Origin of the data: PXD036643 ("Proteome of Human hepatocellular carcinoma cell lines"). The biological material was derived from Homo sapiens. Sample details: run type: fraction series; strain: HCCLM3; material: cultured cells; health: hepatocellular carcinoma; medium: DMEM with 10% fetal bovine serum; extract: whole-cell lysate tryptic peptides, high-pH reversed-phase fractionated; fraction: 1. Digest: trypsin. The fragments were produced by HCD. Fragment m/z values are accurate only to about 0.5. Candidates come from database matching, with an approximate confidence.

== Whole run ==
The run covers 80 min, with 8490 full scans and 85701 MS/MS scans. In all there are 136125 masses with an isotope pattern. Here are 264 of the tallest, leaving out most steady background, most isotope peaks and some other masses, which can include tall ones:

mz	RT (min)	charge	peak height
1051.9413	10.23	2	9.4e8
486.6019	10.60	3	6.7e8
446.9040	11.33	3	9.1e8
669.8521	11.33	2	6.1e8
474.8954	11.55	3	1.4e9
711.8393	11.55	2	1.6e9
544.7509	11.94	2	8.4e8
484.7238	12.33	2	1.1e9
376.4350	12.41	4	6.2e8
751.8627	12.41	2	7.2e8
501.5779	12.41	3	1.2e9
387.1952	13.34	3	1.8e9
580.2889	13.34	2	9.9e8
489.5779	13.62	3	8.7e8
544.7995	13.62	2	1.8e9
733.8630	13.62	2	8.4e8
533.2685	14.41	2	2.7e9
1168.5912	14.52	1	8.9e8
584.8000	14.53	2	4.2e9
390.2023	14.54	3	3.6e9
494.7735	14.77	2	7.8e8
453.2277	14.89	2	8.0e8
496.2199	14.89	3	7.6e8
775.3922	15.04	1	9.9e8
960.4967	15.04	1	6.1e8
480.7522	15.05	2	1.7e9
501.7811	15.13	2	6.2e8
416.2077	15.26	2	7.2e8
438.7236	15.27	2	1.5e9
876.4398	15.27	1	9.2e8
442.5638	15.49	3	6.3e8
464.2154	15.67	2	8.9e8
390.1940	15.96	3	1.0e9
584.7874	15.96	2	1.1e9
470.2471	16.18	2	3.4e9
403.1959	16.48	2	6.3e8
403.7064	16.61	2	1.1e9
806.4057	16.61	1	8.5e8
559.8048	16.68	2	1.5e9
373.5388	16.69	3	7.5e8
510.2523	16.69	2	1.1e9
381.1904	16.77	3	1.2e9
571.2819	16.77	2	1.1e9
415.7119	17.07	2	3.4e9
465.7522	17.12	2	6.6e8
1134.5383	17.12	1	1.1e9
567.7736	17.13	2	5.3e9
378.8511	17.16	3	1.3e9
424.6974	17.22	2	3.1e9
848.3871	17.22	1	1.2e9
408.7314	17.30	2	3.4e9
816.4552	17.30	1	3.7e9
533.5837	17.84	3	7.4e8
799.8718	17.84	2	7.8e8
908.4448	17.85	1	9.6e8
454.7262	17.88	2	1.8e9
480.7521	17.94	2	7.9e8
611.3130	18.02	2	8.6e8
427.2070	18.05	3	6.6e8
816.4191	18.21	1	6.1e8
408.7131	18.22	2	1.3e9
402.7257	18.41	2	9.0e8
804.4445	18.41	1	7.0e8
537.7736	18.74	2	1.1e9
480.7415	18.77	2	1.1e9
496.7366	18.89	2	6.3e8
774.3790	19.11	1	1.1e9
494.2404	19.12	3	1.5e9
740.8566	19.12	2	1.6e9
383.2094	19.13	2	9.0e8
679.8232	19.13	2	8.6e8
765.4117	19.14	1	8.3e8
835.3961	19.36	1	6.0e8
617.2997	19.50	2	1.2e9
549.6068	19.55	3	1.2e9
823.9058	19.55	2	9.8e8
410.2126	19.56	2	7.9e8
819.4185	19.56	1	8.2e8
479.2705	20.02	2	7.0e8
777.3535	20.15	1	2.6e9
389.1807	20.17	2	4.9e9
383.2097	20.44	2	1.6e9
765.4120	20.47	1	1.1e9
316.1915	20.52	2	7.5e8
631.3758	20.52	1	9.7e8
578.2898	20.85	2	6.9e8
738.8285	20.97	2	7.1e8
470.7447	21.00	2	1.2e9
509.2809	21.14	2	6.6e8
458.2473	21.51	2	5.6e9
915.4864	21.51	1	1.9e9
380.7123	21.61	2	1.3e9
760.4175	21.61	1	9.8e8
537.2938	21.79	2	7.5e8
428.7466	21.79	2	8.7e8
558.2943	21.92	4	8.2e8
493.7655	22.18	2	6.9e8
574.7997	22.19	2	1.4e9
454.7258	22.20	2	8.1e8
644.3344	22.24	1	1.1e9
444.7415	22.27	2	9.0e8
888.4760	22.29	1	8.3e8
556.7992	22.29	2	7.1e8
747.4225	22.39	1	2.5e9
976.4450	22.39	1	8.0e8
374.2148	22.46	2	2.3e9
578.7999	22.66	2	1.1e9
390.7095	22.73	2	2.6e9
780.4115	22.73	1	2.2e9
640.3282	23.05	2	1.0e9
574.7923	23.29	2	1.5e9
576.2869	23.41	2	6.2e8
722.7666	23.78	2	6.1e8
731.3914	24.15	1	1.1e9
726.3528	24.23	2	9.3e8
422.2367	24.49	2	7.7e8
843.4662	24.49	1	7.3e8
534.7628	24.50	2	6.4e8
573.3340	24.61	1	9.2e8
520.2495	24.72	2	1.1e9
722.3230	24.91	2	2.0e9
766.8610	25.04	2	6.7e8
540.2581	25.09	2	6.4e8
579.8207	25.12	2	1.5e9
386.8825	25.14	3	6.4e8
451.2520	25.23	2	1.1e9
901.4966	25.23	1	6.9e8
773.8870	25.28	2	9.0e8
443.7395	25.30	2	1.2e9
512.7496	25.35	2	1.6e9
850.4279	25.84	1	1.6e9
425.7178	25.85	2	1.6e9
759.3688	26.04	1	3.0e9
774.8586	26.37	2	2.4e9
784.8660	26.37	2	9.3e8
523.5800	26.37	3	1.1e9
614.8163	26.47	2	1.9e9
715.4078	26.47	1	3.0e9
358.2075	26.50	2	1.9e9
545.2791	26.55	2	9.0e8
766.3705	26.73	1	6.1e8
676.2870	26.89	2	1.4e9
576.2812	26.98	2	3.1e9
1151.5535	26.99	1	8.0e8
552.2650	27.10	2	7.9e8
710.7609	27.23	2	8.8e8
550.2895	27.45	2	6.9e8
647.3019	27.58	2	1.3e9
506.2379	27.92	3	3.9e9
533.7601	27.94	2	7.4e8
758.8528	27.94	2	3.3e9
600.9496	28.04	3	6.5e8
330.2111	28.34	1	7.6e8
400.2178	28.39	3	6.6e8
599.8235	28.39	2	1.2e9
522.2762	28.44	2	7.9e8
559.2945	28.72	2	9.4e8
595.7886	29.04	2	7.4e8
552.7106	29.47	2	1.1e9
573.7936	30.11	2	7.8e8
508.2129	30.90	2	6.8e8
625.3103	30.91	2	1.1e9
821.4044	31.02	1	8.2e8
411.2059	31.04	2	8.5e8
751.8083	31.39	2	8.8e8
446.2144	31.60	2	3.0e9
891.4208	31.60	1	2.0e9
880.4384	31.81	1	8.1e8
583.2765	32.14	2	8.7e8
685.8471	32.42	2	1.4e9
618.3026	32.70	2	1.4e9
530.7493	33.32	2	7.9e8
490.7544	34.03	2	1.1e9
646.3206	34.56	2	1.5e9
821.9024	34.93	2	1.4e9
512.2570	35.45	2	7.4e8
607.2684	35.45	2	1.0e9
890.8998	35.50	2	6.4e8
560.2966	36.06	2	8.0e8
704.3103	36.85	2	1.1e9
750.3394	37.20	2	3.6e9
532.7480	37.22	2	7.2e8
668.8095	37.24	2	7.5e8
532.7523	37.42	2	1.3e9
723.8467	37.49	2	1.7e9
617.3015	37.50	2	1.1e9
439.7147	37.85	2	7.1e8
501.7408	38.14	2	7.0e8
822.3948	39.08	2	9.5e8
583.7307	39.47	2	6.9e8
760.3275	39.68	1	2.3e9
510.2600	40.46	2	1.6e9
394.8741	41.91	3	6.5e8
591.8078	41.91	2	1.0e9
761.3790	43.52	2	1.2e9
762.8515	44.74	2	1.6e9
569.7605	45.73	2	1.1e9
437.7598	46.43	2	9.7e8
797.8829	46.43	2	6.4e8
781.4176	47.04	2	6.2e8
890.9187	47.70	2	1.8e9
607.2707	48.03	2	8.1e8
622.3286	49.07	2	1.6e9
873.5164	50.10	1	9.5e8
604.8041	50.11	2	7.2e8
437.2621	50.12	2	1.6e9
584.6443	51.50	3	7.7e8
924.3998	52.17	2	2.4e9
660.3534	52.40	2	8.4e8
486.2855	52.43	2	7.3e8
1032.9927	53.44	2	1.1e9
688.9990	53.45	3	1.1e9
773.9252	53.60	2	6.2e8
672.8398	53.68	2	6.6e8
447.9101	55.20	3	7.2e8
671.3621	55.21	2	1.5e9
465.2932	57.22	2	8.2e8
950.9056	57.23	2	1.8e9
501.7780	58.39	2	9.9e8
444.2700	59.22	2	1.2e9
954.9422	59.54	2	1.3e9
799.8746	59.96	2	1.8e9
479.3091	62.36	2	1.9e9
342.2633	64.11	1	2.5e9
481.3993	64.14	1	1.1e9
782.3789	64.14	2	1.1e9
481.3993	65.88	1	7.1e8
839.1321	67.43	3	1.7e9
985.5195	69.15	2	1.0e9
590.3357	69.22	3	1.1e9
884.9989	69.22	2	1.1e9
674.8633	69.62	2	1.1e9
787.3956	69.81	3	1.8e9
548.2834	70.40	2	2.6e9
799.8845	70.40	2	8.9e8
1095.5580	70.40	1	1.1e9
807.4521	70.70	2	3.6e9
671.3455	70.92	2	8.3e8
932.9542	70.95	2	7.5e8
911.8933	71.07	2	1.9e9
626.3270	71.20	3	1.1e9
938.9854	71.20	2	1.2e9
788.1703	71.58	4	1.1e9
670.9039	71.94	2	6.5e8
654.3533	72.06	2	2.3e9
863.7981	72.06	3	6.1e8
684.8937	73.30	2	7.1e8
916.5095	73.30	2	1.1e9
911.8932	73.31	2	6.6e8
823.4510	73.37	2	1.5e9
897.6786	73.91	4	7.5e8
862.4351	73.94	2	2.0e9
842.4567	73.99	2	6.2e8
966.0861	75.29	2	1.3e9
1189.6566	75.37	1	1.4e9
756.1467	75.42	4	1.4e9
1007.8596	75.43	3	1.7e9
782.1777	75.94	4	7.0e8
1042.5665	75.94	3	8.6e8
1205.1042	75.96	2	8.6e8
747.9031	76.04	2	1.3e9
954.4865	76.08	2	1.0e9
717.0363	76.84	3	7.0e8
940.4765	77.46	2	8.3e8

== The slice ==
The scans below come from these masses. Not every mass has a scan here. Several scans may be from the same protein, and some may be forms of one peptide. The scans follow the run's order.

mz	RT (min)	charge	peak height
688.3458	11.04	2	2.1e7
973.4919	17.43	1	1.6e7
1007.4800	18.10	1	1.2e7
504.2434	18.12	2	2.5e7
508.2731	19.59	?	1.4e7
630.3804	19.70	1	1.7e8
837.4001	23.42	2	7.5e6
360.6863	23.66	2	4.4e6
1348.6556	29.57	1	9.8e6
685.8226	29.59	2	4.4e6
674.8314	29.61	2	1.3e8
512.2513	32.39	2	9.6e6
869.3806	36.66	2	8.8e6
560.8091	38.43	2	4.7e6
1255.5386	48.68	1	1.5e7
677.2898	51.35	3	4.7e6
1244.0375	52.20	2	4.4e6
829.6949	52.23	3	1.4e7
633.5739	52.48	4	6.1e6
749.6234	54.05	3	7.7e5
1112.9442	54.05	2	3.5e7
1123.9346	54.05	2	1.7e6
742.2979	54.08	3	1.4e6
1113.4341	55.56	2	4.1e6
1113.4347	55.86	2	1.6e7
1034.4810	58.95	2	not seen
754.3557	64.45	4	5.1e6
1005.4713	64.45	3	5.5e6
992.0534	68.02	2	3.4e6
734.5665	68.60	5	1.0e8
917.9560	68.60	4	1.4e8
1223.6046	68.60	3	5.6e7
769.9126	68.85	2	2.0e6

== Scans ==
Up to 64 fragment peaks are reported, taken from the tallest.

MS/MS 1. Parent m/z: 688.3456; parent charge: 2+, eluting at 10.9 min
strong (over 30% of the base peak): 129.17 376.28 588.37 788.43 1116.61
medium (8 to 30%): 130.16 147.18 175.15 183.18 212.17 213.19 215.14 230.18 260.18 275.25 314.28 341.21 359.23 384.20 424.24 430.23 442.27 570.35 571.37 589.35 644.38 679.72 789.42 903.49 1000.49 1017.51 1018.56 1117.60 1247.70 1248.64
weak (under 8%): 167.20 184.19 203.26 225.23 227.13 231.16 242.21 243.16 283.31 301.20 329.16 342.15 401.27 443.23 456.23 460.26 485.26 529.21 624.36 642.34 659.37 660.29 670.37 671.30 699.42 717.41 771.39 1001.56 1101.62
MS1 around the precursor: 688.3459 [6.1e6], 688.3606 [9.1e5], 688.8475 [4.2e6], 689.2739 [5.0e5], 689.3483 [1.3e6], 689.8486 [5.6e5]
Putative IDs:
1. KMVNDAEPDTKK (firm)
Protein: ATP-dependent RNA helicase DDX18 (DDX18, Q9NVP1)
What each peak is: y(1) = 147.18; y(2) = 275.25; y(3) = 376.28; y(6) = 717.41; y(7) = 788.43; y(8) = 903.49; y(9) = 1017.51; y(10) = 1116.61; y(11) = 1247.70; y(11) 2+ = 624.36; b(2) = 260.18; b(3) = 359.23; b(6) = 659.37; b(9) = 1000.49; b(10) = 1101.62; y(1)-H2O = 129.17; y(6)-H2O = 699.42; b(2)-H2O = 242.21; b(2)-NH3 = 243.16; b(3)-H2O = 341.21; b(4)-NH3 = 456.23; b(6)-NH3 = 642.34; b(5)-H2O or y(5)-H2O = 570.35; y(5) or b(5) = 588.37; parent-H2O 2+ = 679.72; y(7) 13C = 789.42; b(9) 13C = 1001.56; y(9) 13C = 1018.56; y(10) 13C = 1117.60; y(11) 13C = 1248.64

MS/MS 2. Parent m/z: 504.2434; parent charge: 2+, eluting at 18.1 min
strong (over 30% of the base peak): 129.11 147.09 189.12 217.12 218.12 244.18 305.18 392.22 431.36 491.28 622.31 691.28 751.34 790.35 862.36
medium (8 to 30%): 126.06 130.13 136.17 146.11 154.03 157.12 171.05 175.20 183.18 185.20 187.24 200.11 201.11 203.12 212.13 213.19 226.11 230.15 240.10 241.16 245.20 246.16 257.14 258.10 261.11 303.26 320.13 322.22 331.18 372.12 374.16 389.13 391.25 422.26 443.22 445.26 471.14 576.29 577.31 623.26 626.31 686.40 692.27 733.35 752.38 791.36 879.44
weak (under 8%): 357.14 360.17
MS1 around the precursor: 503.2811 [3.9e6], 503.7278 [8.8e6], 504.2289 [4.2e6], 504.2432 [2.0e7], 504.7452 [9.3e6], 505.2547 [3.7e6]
Putative IDs:
1. GAQEMVSSAK (firm)
Protein: Perilipin-3 (PLIN3, O60664)
What each peak is: y(1) = 147.09; y(3) = 305.18; y(4) = 392.22; y(5) = 491.28; y(6) = 622.31; y(7) = 751.34; y(8) = 879.44; b(2) = 129.11; b(3) = 257.14; b(8) = 790.35; y(2)-H2O = 200.11; y(4)-H2O = 374.16; y(7)-H2O = 733.35; b(3)-NH3 = 240.10; y(6) 13C = 623.26; y(7) 13C = 752.38; b(8) 13C = 791.36

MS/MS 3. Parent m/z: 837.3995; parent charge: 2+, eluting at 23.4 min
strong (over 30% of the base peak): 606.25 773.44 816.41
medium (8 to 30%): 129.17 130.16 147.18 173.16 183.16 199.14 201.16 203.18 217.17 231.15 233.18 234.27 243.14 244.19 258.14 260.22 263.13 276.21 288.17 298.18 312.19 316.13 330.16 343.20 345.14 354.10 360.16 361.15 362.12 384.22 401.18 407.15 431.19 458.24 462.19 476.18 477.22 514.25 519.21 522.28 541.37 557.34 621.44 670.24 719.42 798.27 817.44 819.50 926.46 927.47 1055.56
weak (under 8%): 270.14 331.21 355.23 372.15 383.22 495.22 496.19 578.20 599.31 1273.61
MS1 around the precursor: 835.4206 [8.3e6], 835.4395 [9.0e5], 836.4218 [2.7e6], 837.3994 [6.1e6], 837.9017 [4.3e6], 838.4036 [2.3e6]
Putative IDs:
1. LSEASNQQPLSGGEEK (firm)
Protein: Anillin (ANLN, Q9NQW6)
What each peak is: y(1) = 147.18; y(2) = 276.21; y(4) = 462.19; y(5) = 519.21; y(6) = 606.25; y(7) = 719.42; y(8) = 816.41; y(12) = 1273.61; b(2) = 201.16; b(3) = 330.16; b(4) = 401.18; y(1)-H2O = 129.17; y(2)-H2O = 258.14; y(9)-H2O = 926.46; b(2)-H2O = 183.16; b(3)-H2O = 312.19; b(4)-H2O = 383.22; a(2) = 173.16; y(9)-NH3 or a(9) = 927.47; y(8) 13C = 817.44

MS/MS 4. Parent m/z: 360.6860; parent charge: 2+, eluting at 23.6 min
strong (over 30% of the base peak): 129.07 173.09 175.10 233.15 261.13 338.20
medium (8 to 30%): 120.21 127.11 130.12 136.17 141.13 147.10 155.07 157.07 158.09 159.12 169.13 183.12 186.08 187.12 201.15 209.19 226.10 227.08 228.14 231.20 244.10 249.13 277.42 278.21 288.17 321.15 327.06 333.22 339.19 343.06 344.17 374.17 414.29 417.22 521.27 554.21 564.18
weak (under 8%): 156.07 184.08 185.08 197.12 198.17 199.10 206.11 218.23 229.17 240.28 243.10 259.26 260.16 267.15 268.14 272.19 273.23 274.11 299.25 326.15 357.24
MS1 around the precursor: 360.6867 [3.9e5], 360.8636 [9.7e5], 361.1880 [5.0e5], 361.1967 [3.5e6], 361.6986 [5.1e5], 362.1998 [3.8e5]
Putative IDs: no confident match

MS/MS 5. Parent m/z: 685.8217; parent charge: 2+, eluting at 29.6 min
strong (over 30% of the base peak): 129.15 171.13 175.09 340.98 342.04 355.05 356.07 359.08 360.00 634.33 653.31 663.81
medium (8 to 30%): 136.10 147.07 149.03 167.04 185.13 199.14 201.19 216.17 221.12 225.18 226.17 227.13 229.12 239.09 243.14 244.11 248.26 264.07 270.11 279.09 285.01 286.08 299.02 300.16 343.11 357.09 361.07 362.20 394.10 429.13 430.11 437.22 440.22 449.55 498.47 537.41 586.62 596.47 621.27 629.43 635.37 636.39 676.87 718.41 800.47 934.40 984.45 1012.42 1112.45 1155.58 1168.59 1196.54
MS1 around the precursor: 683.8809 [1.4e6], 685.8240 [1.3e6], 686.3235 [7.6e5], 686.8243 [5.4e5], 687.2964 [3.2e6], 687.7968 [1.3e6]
Putative IDs:
1. VVTDTDETELAR, carrying a sodium ion in place of a proton (+21.982 Da) at an undetermined site (good)
Protein: Eukaryotic translation initiation factor 2 subunit 1 (EIF2S1, P05198)
What each peak is: y(1) = 175.09; y(3) = 359.08; y(6) = 718.41; y(8) = 934.40; y(11) 2+ = 636.39; b(2) = 199.14; b(3) = 300.16; b(4) = 437.22; b(6) = 653.31; b(9) = 1012.42; b(11) = 1196.54; y(2)-NH3 = 229.12; a(2) = 171.13; parent-H2O 2+ = 676.87

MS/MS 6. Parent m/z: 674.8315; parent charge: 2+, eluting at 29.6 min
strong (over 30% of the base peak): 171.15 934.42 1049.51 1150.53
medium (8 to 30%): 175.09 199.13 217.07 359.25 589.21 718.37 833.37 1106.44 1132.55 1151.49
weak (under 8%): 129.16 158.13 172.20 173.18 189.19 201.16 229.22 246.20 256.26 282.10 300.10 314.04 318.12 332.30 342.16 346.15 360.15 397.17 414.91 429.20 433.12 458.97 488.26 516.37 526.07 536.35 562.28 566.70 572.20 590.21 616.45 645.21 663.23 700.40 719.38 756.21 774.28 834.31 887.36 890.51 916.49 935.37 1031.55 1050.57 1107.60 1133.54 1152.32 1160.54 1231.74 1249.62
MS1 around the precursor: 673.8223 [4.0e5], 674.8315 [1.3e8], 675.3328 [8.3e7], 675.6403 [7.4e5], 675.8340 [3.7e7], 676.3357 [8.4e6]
Relative to scan 5, this peptide measures about 21.98 Da lighter. Shared peaks include scan 5's b(2), b(3), y(1), y(3), y(6) and y(8).
Putative IDs:
1. VVTDTDETELAR (firm)
Protein: Eukaryotic translation initiation factor 2 subunit 1 (EIF2S1, P05198)
What each peak is: y(1) = 175.09; y(2) = 246.20; y(3) = 359.25; y(5) = 589.21; y(6) = 718.37; y(7) = 833.37; y(8) = 934.42; y(9) = 1049.51; y(10) = 1150.53; y(11) = 1249.62; b(2) = 199.13; b(3) = 300.10; y(2)-NH3 = 229.22; y(6)-H2O = 700.40; y(8)-H2O = 916.49; y(9)-H2O = 1031.55; y(10)-H2O = 1132.55; y(10)-H2O 2+ = 566.70; b(4)-H2O = 397.17; a(2) = 171.15; y(3) 13C = 360.15; y(5) 13C = 590.21; y(6) 13C = 719.38; y(7) 13C = 834.31; y(8) 13C = 935.37; y(9) 13C = 1050.57; y(10) 13C = 1151.49

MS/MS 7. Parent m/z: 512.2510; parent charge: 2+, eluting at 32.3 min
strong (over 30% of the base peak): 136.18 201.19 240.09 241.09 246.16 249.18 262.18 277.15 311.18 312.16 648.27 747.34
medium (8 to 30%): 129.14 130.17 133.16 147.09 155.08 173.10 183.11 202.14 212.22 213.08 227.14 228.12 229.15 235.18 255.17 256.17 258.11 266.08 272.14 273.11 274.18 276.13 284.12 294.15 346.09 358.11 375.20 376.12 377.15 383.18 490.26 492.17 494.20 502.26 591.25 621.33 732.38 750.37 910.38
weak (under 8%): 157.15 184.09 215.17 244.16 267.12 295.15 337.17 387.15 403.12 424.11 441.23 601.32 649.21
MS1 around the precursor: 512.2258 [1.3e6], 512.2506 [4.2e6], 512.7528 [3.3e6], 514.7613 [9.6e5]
Putative IDs:
1. LYVGVDDDK (firm)
Protein: ATP-dependent RNA helicase DDX18 (DDX18, Q9NVP1)
What each peak is: y(1) = 147.09; y(2) = 262.18; y(3) = 377.15; y(4) = 492.17; y(5) = 591.25; y(6) = 648.27; y(7) = 747.34; y(8) = 910.38; b(2) = 277.15; y(1)-H2O = 129.14; y(2)-H2O = 244.16; b(3)-H2O = 358.11; a(2) = 249.18; imm Y = 136.18; y(6) 13C = 649.21

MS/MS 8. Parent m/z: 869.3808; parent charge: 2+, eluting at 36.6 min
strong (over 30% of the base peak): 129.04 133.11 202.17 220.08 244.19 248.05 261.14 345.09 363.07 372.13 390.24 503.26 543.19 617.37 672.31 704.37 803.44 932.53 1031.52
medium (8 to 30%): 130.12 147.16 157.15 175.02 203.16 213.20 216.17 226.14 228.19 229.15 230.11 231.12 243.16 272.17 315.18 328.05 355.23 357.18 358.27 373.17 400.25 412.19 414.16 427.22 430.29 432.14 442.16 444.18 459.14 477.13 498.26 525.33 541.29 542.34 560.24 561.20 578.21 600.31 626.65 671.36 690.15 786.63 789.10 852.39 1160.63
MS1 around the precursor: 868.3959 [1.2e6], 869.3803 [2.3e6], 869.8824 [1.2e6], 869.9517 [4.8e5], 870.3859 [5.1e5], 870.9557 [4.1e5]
Putative IDs:
1. C(cam)SDNTEVEVSNLENK (firm)
Protein: Anillin (ANLN, Q9NQW6)
What each peak is: y(1) = 147.16; y(2) = 261.14; y(3) = 390.24; y(4) = 503.26; y(5) = 617.37; y(6) = 704.37; y(7) = 803.44; y(8) = 932.53; y(9) = 1031.52; y(10) = 1160.63; b(2) = 248.05; b(3) = 363.07; b(4) = 477.13; b(5) = 578.21; y(1)-H2O = 129.04; y(2)-H2O = 243.16; y(3)-H2O = 372.13; y(5)-NH3 = 600.31; b(3)-H2O = 345.09; b(4)-H2O = 459.14; b(5)-H2O = 560.24; b(5)-NH3 = 561.20; b(6)-NH3 = 690.15; a(1) = 133.11; a(2) = 220.08

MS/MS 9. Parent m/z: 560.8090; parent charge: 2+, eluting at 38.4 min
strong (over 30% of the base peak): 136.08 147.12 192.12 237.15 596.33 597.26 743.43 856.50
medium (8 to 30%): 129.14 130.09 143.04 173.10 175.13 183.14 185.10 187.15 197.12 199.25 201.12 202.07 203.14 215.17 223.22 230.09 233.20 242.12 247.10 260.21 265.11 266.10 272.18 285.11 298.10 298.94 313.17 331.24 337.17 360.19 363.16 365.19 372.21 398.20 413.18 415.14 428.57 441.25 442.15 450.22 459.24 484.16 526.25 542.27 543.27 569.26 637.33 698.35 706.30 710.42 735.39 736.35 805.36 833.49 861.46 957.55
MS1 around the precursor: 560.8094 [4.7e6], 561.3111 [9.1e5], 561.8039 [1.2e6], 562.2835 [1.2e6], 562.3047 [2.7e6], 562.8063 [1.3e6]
Putative IDs:
1. YTIFHQALK (firm)
Protein: Small ribosomal subunit protein uS7m (MRPS7, Q9Y2R9)
What each peak is: y(1) = 147.12; y(2) = 260.21; y(3) = 331.24; y(4) = 459.24; y(5) = 596.33; y(6) = 743.43; y(6) 2+ = 372.21; y(7) = 856.50; y(8) = 957.55; b(2) = 265.11; b(7) = 861.46; y(1)-H2O = 129.14; b(2)-H2O = 247.10; b(3)-H2O = 360.19; a(2) = 237.15

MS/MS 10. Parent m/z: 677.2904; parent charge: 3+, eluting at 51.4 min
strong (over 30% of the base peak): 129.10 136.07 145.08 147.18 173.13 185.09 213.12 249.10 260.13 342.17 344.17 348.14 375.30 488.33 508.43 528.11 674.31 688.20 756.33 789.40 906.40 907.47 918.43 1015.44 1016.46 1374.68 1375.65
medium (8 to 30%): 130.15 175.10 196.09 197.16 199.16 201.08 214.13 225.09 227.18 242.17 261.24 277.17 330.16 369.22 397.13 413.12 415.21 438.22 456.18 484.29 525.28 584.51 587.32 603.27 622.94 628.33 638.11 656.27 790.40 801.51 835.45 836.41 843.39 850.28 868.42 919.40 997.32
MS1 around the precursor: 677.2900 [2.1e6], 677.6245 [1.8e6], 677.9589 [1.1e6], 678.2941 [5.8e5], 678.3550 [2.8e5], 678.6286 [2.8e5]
Putative IDs:
1. DGSGDSHPDFPEDADIDLK (firm)
Protein: Peptidyl-prolyl cis-trans isomerase D (PPID, Q08752)
What each peak is: y(1) = 147.18; y(3) = 375.30; y(4) = 488.33; y(5) = 603.27; y(6) = 674.31; y(7) = 789.40; y(8) = 918.43; y(12) = 1374.68; y(12) 2+ = 688.20; y(13) 2+ = 756.33; b(2) = 173.13; b(3) = 260.13; b(7) = 656.27; b(9) = 868.42; y(1)-H2O = 129.10; a(2) = 145.08; y(2)-H2O or b(3)-H2O = 242.17; y(9) 2+ or b(10) 2+ = 508.43; b(10) or y(9) = 1015.44; y(8) 13C = 919.40; y(12) 13C = 1375.65

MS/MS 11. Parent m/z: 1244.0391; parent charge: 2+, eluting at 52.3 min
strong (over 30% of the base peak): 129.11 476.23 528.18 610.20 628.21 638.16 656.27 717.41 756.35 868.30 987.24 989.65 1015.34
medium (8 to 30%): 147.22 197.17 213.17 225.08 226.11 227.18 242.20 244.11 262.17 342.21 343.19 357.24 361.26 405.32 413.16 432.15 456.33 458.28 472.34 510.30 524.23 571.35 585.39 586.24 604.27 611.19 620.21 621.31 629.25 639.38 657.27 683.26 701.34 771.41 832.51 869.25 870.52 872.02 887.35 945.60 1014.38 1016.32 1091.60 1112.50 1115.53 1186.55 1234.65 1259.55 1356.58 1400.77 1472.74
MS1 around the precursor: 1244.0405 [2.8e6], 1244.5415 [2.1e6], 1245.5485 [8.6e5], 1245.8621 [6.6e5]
Against scan 10, the neutral mass is about 457.21 Da heavier. Shared peaks include scan 10's b(7), b(9) and y(1). Shifted by that mass: that scan's y(3) to 832.51 (y(7) here), y(4) to 945.60 (y(8) here).
Putative IDs:
1. DGSGDSHPDFPEDADIDLKDVDK (firm)
Protein: Peptidyl-prolyl cis-trans isomerase D (PPID, Q08752)
What each peak is: y(1) = 147.22; y(2) = 262.17; y(3) = 361.26; y(4) = 476.23; y(5) = 604.27; y(6) = 717.41; y(7) = 832.51; y(8) = 945.60; y(13) = 1472.74; y(22) 2+ = 1186.55; b(5) = 432.15; b(7) = 656.27; b(9) = 868.30; b(10) = 1015.34; b(11) = 1112.50; b(13) = 1356.58; y(1)-H2O = 129.11; y(2)-H2O = 244.11; y(4)-H2O = 458.28; y(5)-H2O = 586.24; b(3)-H2O = 242.20; b(7)-H2O = 638.16; a(7) = 628.21; b(7) 13C = 657.27; b(9) 13C = 869.25; b(10) 13C = 1016.32

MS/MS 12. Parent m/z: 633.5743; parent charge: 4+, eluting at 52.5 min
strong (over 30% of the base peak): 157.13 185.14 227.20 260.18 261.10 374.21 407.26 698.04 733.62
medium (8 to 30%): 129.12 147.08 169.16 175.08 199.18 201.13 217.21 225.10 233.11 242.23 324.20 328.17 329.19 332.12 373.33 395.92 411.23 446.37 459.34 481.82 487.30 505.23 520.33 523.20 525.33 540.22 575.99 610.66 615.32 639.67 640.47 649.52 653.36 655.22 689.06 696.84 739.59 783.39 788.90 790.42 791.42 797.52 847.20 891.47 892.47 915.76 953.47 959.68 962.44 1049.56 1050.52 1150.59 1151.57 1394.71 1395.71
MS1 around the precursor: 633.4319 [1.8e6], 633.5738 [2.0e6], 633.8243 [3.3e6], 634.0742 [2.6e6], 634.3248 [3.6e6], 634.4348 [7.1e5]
Putative IDs:
1. ALMEAVSHVQAPFTSATHLEHVR (firm)
Protein: Brefeldin A-inhibited guanine nucleotide-exchange protein 1 (ARFGEF1, Q9Y6D6)
What each peak is: y(1) = 175.08; y(3) = 411.23; y(4) = 540.22; y(5) = 653.36; y(6) = 790.42; y(6) 2+ = 395.92; y(7) = 891.47; y(7) 2+ = 446.37; y(8) = 962.44; y(8) 2+ = 481.82; y(9) = 1049.56; y(10) = 1150.59; y(10) 2+ = 575.99; y(11) 2+ = 649.52; y(12) = 1394.71; y(12) 2+ = 698.04; y(13) 2+ = 733.62; y(14) 2+ = 797.52; y(15) 2+ = 847.20; y(16) 2+ = 915.76; y(16) 3+ = 610.66; y(20) 3+ = 739.59; y(21) 3+ = 783.39; b(2) = 185.14; b(6) = 615.32; y(11)-H2O 2+ = 640.47; a(2) or y(1)-H2O = 157.13; y(6) 13C = 791.42; y(7) 13C = 892.47; y(9) 13C = 1050.52; y(10) 13C = 1151.57; y(12) 13C = 1395.71

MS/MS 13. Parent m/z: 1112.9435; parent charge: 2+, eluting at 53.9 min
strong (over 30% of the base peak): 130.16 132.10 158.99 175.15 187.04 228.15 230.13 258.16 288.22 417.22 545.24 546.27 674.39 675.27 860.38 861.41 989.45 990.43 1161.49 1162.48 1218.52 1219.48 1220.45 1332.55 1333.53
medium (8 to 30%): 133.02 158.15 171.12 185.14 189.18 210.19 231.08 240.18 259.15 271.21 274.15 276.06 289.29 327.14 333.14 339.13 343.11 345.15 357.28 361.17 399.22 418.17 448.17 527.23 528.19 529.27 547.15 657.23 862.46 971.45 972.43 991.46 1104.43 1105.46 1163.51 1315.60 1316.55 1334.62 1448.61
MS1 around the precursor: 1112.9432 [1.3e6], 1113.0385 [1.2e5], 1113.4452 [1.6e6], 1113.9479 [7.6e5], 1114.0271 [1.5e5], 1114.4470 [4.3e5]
Putative IDs:
1. AWSTGDC(cam)DNGGDEWEQEIR (firm)
Protein: Serine/threonine-protein phosphatase CPPED1 (CPPED1, Q9BRF8)
What each peak is: y(1) = 175.15; y(2) = 288.22; y(3) = 417.22; y(4) = 545.24; y(5) = 674.39; y(6) = 860.38; y(7) = 989.45; y(8) = 1104.43; y(9) = 1161.49; y(10) = 1218.52; y(11) = 1332.55; b(2) = 258.16; b(3) = 345.15; y(1)-NH3 = 158.15; y(2)-NH3 = 271.21; y(3)-H2O = 399.22; y(4)-H2O = 527.23; y(4)-NH3 = 528.19; y(5)-NH3 = 657.23; y(7)-H2O = 971.45; y(7)-NH3 = 972.43; y(11)-NH3 = 1315.60; b(2)-H2O = 240.18; b(3)-H2O = 327.14; a(2) = 230.13; imm W = 158.99; y(4) 13C = 546.27

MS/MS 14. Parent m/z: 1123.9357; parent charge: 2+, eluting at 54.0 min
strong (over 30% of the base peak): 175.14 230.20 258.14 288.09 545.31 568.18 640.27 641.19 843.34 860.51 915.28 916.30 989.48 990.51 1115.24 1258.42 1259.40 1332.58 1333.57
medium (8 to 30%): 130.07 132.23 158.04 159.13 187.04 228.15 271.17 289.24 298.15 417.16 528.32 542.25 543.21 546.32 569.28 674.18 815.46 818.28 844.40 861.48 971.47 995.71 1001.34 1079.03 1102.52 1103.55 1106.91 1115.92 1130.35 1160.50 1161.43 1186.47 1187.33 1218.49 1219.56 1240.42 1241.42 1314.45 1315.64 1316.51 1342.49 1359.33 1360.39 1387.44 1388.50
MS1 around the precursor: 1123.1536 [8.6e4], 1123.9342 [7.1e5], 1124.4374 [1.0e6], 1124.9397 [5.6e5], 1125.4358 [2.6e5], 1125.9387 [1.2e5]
Compared with scan 13, this peptide measures about 21.98 Da heavier. Recurring here: that scan's y(2), y(3), y(4), y(6), y(7), y(9), y(10) and y(11).
Putative IDs:
1. AWSTGDC(cam)DNGGDEWEQEIR plus a sodium ion in place of a proton (+21.982 Da), site not determined (good)
Protein: Serine/threonine-protein phosphatase CPPED1 (CPPED1, Q9BRF8)
What each peak is: y(1) = 175.14; y(2) = 288.09; y(3) = 417.16; y(4) = 545.31; y(6) = 860.51; y(7) = 989.48; y(9) = 1161.43; y(10) = 1218.49; y(11) = 1332.58; b(2) = 258.14; b(6) = 640.27; b(8) = 915.28; b(12) = 1258.42; b(13) = 1387.44; y(1)-NH3 = 158.04; y(2)-NH3 = 271.17; y(4)-NH3 = 528.32; y(7)-H2O = 971.47; b(12)-H2O = 1240.42; a(2) = 230.20; a(9) = 1001.34; parent-H2O 2+ = 1115.24; imm W = 159.13; y(4) 13C = 546.32; y(6) 13C = 861.48; b(8) 13C = 916.30; y(7) 13C = 990.51; y(10) 13C = 1219.56; b(12) 13C = 1259.40; y(11) 13C = 1333.57; b(13) 13C = 1388.50

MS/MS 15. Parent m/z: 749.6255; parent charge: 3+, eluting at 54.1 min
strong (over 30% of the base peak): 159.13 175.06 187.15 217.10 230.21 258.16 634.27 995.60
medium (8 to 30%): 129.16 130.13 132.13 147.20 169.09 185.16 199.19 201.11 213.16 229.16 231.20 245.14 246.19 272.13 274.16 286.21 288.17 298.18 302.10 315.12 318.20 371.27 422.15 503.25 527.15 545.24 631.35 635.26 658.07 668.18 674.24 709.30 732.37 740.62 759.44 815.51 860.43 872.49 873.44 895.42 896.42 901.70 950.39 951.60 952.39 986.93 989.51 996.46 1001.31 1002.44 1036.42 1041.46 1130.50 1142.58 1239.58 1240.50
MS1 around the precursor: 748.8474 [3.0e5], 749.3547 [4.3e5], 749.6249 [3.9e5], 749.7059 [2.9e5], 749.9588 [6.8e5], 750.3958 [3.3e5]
The same neutral mass as scan 14, in a different charge state and at about the same time. A modification may sit on another residue here, which would move the fragments between the two sites. Recurring here: that scan's b(2), y(1), y(2), y(4), y(6) and y(7).
Putative IDs:
1. AWSTGDC(cam)DNGGDEWEQEIR plus a sodium ion in place of a proton (+21.982 Da), site not determined (good)
Protein: Serine/threonine-protein phosphatase CPPED1 (CPPED1, Q9BRF8)
What each peak is: y(1) = 175.06; y(2) = 288.17; y(4) = 545.24; y(5) = 674.24; y(6) = 860.43; y(7) = 989.51; y(13) 2+ = 815.51; y(15) 2+ = 901.70; y(17) 2+ = 995.60; b(2) = 258.16; b(5) = 503.25; a(2) = 230.21; imm W = 159.13

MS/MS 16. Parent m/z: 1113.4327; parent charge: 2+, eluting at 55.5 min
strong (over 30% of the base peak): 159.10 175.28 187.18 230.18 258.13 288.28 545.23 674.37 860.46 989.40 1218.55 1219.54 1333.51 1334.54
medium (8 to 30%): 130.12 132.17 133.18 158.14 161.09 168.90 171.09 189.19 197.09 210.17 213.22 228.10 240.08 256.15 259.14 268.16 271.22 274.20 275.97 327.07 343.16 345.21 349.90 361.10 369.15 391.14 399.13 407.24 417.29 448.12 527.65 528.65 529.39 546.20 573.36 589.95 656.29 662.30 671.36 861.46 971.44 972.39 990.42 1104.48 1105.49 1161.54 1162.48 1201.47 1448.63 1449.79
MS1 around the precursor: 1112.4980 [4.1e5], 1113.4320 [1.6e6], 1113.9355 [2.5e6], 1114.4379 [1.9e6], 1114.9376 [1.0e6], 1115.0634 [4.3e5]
Compared with scan 13, the neutral mass is about 0.98 Da heavier. Recurring here: that scan's y(2), y(3), y(4), y(5), y(6), y(7), y(9) and y(10).
Putative IDs:
1. AWSTGDC(cam)DN(deam)GGDEWEQEIR (good)
Protein: Serine/threonine-protein phosphatase CPPED1 (CPPED1, Q9BRF8)
What each peak is: y(1) = 175.28; y(2) = 288.28; y(3) = 417.29; y(4) = 545.23; y(5) = 674.37; y(6) = 860.46; y(7) = 989.40; y(9) = 1161.54; y(10) = 1218.55; y(11) = 1333.51; y(12) = 1448.63; b(2) = 258.13; b(3) = 345.21; y(1)-NH3 = 158.14; y(2)-NH3 = 271.22; y(5)-H2O = 656.29; y(7)-H2O = 971.44; b(2)-H2O = 240.08; b(3)-H2O = 327.07; a(2) = 230.18; imm W = 159.10; y(4) 13C = 546.20; y(6) 13C = 861.46; y(7)-H2O 13C = 972.39; y(7) 13C = 990.42; y(9) 13C = 1162.48; y(10) 13C = 1219.54; y(11) 13C = 1334.54; y(12) 13C = 1449.79

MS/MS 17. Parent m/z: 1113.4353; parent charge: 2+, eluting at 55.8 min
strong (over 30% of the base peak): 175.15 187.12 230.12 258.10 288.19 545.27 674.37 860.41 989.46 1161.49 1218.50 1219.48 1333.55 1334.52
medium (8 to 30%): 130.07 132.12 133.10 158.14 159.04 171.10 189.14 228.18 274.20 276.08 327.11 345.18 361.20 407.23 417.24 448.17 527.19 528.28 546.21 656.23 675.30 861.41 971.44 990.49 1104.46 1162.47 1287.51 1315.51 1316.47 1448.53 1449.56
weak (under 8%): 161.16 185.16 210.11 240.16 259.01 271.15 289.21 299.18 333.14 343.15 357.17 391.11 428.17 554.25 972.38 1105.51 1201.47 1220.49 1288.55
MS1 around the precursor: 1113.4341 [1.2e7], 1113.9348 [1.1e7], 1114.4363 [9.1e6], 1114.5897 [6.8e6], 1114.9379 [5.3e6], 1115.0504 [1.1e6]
The same precursor as scan 16 and at about the same time. Shared peaks include that scan's y(4), y(5), y(6), y(7), y(9), y(10), y(11) and y(12).
Putative IDs:
1. AWSTGDC(cam)DN(deam)GGDEWEQEIR (firm)
Protein: Serine/threonine-protein phosphatase CPPED1 (CPPED1, Q9BRF8)
What each peak is: y(1) = 175.15; y(2) = 288.19; y(3) = 417.24; y(4) = 545.27; y(5) = 674.37; y(6) = 860.41; y(7) = 989.46; y(8) = 1104.46; y(9) = 1161.49; y(10) = 1218.50; y(11) = 1333.55; y(12) = 1448.53; b(2) = 258.10; b(3) = 345.18; y(1)-NH3 = 158.14; y(2)-NH3 = 271.15; y(4)-H2O = 527.19; y(4)-NH3 = 528.28; y(5)-H2O = 656.23; y(7)-H2O = 971.44; y(10)-NH3 = 1201.47; y(11)-H2O = 1315.51; y(11)-NH3 = 1316.47; b(2)-H2O = 240.16; b(3)-H2O = 327.11; b(4)-H2O = 428.17; a(2) = 230.12; imm W = 159.04; y(4) 13C = 546.21; y(5) 13C = 675.30; y(6) 13C = 861.41; y(7) 13C = 990.49; y(8) 13C = 1105.51; y(9) 13C = 1162.47; y(10) 13C = 1219.48; y(11) 13C = 1334.52; y(12) 13C = 1449.56

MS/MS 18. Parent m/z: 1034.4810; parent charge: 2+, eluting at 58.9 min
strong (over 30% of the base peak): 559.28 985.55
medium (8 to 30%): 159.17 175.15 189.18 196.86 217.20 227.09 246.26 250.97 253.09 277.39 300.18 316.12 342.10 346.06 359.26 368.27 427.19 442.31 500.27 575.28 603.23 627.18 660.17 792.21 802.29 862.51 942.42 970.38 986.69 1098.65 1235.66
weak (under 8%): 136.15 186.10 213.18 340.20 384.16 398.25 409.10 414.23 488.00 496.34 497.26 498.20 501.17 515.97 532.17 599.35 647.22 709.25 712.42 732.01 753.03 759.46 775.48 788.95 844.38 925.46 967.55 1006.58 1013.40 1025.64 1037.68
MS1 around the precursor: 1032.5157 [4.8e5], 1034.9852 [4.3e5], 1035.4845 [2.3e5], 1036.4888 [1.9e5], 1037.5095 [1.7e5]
Putative IDs:
1. SEEWADN(deam)HLPLTDAELAR (good)
Protein: Perilipin-3 (PLIN3, O60664)
What each peak is: y(1) = 175.15; y(2) = 246.26; y(3) = 359.26; y(5) = 559.28; y(7) = 775.48; y(9) = 985.55; y(10) = 1098.65; y(11) = 1235.66; b(2) = 217.20; b(3) = 346.06; b(4) = 532.17; b(5) = 603.23; b(8) = 970.38; y(9)-H2O = 967.55; a(2) = 189.18; a(5) = 575.28; a(8) = 942.42; parent-H2O 2+ = 1025.64; imm W = 159.17; y(9) 13C = 986.69

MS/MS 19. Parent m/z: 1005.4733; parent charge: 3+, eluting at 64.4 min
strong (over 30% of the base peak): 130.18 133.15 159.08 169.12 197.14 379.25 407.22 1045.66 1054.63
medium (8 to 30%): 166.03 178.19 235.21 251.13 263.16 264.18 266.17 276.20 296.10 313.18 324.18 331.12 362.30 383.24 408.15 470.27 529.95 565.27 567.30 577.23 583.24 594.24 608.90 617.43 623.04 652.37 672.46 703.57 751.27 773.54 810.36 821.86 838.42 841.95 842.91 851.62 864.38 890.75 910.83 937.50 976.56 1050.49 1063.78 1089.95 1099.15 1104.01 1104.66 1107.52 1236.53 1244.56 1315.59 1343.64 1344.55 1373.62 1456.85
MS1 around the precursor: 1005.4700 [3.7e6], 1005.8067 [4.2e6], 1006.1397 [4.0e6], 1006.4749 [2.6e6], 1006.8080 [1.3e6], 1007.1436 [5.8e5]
Putative IDs:
1. LGVHPLSC(cam)HGWVLGEHGDSSVPVWSGMN (firm)
Protein: L-lactate dehydrogenase A chain (LDHA, P00338)
What each peak is: y(1) = 133.15; y(2) = 264.18; y(5) = 594.24; y(14) 2+ = 751.27; b(4) = 407.22; b(6) = 617.43; b(8) = 864.38; b(10) 2+ = 529.95; b(11) = 1244.56; b(11) 2+ = 623.04; b(12) = 1343.64; b(12) 2+ = 672.46; b(13) = 1456.85; b(15) 2+ = 821.86; b(16) 2+ = 890.75; b(20) 2+ = 1063.78; y(5)-NH3 = 577.23; b(20)-H2O 2+ = 1054.63; b(21)-H2O 2+ = 1104.01; a(4) = 379.25; y(9) or b(18) 2+ = 976.56; imm W = 159.08; b(12) 13C = 1344.55

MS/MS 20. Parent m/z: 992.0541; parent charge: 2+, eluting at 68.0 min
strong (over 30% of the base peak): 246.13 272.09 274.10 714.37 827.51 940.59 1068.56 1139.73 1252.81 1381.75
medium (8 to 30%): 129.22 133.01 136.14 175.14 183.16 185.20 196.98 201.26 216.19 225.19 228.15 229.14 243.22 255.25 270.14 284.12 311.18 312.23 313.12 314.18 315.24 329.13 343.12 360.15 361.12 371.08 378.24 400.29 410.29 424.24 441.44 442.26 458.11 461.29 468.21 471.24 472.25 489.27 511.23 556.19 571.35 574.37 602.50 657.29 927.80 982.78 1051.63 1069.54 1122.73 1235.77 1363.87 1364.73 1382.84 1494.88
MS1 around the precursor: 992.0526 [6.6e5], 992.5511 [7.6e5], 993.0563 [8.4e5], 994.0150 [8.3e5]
Putative IDs:
1. C(cam)ISQLELAQLIGTGVKPR (firm)
Protein: Brefeldin A-inhibited guanine nucleotide-exchange protein 1 (ARFGEF1, Q9Y6D6)
What each peak is: y(1) = 175.14; y(2) = 272.09; y(3) = 400.29; y(5) = 556.19; y(6) = 657.29; y(7) = 714.37; y(8) = 827.51; y(9) = 940.59; y(10) = 1068.56; y(11) = 1139.73; y(12) = 1252.81; y(13) = 1381.75; y(14) = 1494.88; b(2) = 274.10; b(3) = 361.12; b(4) = 489.27; y(10)-NH3 = 1051.63; y(12)-NH3 = 1235.77; y(13)-NH3 = 1364.73; b(3)-H2O = 343.12; a(1) = 133.01; a(2) = 246.13; a(4) = 461.29; a(5) = 574.37; b(4)-H2O or y(9) 2+ = 471.24; y(10) 13C = 1069.54; y(13) 13C = 1382.84

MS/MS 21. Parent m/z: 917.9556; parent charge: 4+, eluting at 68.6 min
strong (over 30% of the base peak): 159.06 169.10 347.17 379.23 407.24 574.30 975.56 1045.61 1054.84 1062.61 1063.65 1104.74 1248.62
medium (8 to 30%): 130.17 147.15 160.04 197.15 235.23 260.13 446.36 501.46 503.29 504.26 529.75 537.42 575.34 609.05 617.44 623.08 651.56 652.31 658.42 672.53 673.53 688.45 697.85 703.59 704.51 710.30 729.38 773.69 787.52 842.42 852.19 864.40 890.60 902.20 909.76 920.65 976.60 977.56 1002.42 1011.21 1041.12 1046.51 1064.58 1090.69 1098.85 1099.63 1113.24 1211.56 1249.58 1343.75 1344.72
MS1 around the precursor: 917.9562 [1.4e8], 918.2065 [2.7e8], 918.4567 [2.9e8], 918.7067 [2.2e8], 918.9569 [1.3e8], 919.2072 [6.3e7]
Against scan 19, this peptide measures about 654.40 Da heavier. The peaks in common include scan 19's b(4), b(6), b(8), b(10) 2+, b(11) 2+, b(12), b(12) 2+ and b(16) 2+. Moved by the same mass: scan 19's y(1) to 787.52 (y(8) here), y(5) to 1248.62 (y(12) here).
Putative IDs:
1. LGVHPLSC(cam)HGWVLGEHGDSSVPVWSGMNVAGVSLK (firm)
Protein: L-lactate dehydrogenase A chain (LDHA, P00338)
What each peak is: y(1) = 147.15; y(2) = 260.13; y(3) = 347.17; y(4) = 446.36; y(5) = 503.29; y(6) = 574.30; y(8) = 787.52; y(10) = 975.56; y(11) = 1062.61; y(12) = 1248.62; b(4) = 407.24; b(6) = 617.44; b(8) = 864.40; b(9) 2+ = 501.46; b(10) 2+ = 529.75; b(11) 2+ = 623.08; b(12) = 1343.75; b(12) 2+ = 672.53; b(16) 2+ = 890.60; b(18) 3+ = 651.56; b(21) 2+ = 1113.24; b(23) 2+ = 1211.56; a(4) = 379.23; imm W = 159.06; y(6) 13C = 575.34; y(12) 13C = 1249.58; b(12) 13C = 1344.72

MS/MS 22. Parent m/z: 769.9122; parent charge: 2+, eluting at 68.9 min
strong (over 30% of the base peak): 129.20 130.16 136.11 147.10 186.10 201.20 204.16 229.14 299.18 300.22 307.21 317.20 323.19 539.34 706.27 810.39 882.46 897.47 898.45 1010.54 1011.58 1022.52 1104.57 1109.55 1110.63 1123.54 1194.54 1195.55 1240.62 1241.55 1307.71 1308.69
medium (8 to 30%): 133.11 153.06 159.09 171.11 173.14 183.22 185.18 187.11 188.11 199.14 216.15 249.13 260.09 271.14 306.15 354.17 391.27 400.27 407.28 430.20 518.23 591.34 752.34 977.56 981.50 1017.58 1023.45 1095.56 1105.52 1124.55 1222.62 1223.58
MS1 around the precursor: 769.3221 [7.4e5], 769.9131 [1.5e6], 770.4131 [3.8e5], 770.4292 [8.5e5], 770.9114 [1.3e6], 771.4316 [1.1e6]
Putative IDs:
1. LGQMVLSGVDTVLGK with a sodium ion in place of a proton (+21.982 Da); the site is not settled (good)
Protein: Perilipin-3 (PLIN3, O60664)
What each peak is: y(1) = 147.10; y(2) = 204.16; y(3) = 317.20; y(8) = 810.39; y(9) = 897.47; y(10) = 1010.54; y(11) = 1109.55; y(12) = 1240.62; b(2) = 171.11; b(3) = 299.18; b(4) = 430.20; b(10) = 1022.52; b(11) = 1123.54; b(12) = 1222.62; y(2)-H2O = 186.10; b(2)-H2O = 153.06; a(3) = 271.14; a(11) = 1095.56; y(9) 13C = 898.45; y(10) 13C = 1011.58; b(10) 13C = 1023.45; y(11) 13C = 1110.63; b(11) 13C = 1124.55; y(12) 13C = 1241.55

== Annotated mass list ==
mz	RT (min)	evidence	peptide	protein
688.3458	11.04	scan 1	KMVNDAEPDTKK	DDX18
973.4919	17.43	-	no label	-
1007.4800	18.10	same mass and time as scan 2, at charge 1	GAQEMVSSAK	PLIN3
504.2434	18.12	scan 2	GAQEMVSSAK	PLIN3
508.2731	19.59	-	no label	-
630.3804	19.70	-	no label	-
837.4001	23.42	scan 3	LSEASNQQPLSGGEEK	ANLN
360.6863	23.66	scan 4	no label	-
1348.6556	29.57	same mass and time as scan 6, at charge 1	VVTDTDETELAR	EIF2S1
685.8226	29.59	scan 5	VVTDTDETELAR with a sodium ion in place of a proton (+21.982 Da); the site is not settled	EIF2S1
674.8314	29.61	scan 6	VVTDTDETELAR	EIF2S1
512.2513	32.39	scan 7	LYVGVDDDK	DDX18
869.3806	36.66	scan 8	C(cam)SDNTEVEVSNLENK	ANLN
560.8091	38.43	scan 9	YTIFHQALK	MRPS7
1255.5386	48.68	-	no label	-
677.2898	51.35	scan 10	DGSGDSHPDFPEDADIDLK	PPID
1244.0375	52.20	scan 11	DGSGDSHPDFPEDADIDLKDVDK	PPID
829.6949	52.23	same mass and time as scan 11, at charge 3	DGSGDSHPDFPEDADIDLKDVDK	PPID
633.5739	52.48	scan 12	ALMEAVSHVQAPFTSATHLEHVR	ARFGEF1
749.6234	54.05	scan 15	AWSTGDC(cam)DNGGDEWEQEIR, carrying a sodium ion in place of a proton (+21.982 Da) at an undetermined site	CPPED1
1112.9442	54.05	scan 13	AWSTGDC(cam)DNGGDEWEQEIR	CPPED1
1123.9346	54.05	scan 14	AWSTGDC(cam)DNGGDEWEQEIR plus a sodium ion in place of a proton (+21.982 Da), site not determined	CPPED1
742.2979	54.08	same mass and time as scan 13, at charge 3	AWSTGDC(cam)DNGGDEWEQEIR	CPPED1
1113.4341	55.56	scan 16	AWSTGDC(cam)DN(deam)GGDEWEQEIR	CPPED1
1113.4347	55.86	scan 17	AWSTGDC(cam)DN(deam)GGDEWEQEIR	CPPED1
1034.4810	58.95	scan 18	SEEWADN(deam)HLPLTDAELAR	PLIN3
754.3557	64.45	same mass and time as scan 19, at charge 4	LGVHPLSC(cam)HGWVLGEHGDSSVPVWSGMN	LDHA
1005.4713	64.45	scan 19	LGVHPLSC(cam)HGWVLGEHGDSSVPVWSGMN	LDHA
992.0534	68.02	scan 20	C(cam)ISQLELAQLIGTGVKPR	ARFGEF1
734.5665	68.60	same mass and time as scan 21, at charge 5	LGVHPLSC(cam)HGWVLGEHGDSSVPVWSGMNVAGVSLK	LDHA
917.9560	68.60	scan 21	LGVHPLSC(cam)HGWVLGEHGDSSVPVWSGMNVAGVSLK	LDHA
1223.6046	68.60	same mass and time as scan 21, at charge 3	LGVHPLSC(cam)HGWVLGEHGDSSVPVWSGMNVAGVSLK	LDHA
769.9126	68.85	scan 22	LGQMVLSGVDTVLGK and a sodium ion in place of a proton (+21.982 Da), position not fixed by the fragments	PLIN3

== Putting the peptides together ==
- Scans 1 and 7: 2 peptides of ATP-dependent RNA helicase DDX18 (DDX18, Q9NVP1). These scans cover residues 116-127 and 384-392 of its 670 residues.
- Scans 2, 18 and 22: 3 peptides of Perilipin-3 (PLIN3, O60664). These scans cover residues 131-140 and 181-213 of its 434 residues.
- Scans 3 and 8: 2 peptides of Anillin (ANLN, Q9NQW6). These scans cover residues 44-59 and 71-85 of its 1124 residues.
- Scans 10 and 11: 2 peptides of Peptidyl-prolyl cis-trans isomerase D (PPID, Q08752). These scans cover residues 196-218 of its 370 residues.
- Scans 12 and 20: 2 peptides of Brefeldin A-inhibited guanine nucleotide-exchange protein 1 (ARFGEF1, Q9Y6D6). These scans cover residues 924-946 and 1050-1067 of its 1849 residues.
- Scans 19 and 21: 2 peptides of L-lactate dehydrogenase A chain (LDHA, P00338). These scans cover residues 178-212 of its 332 residues.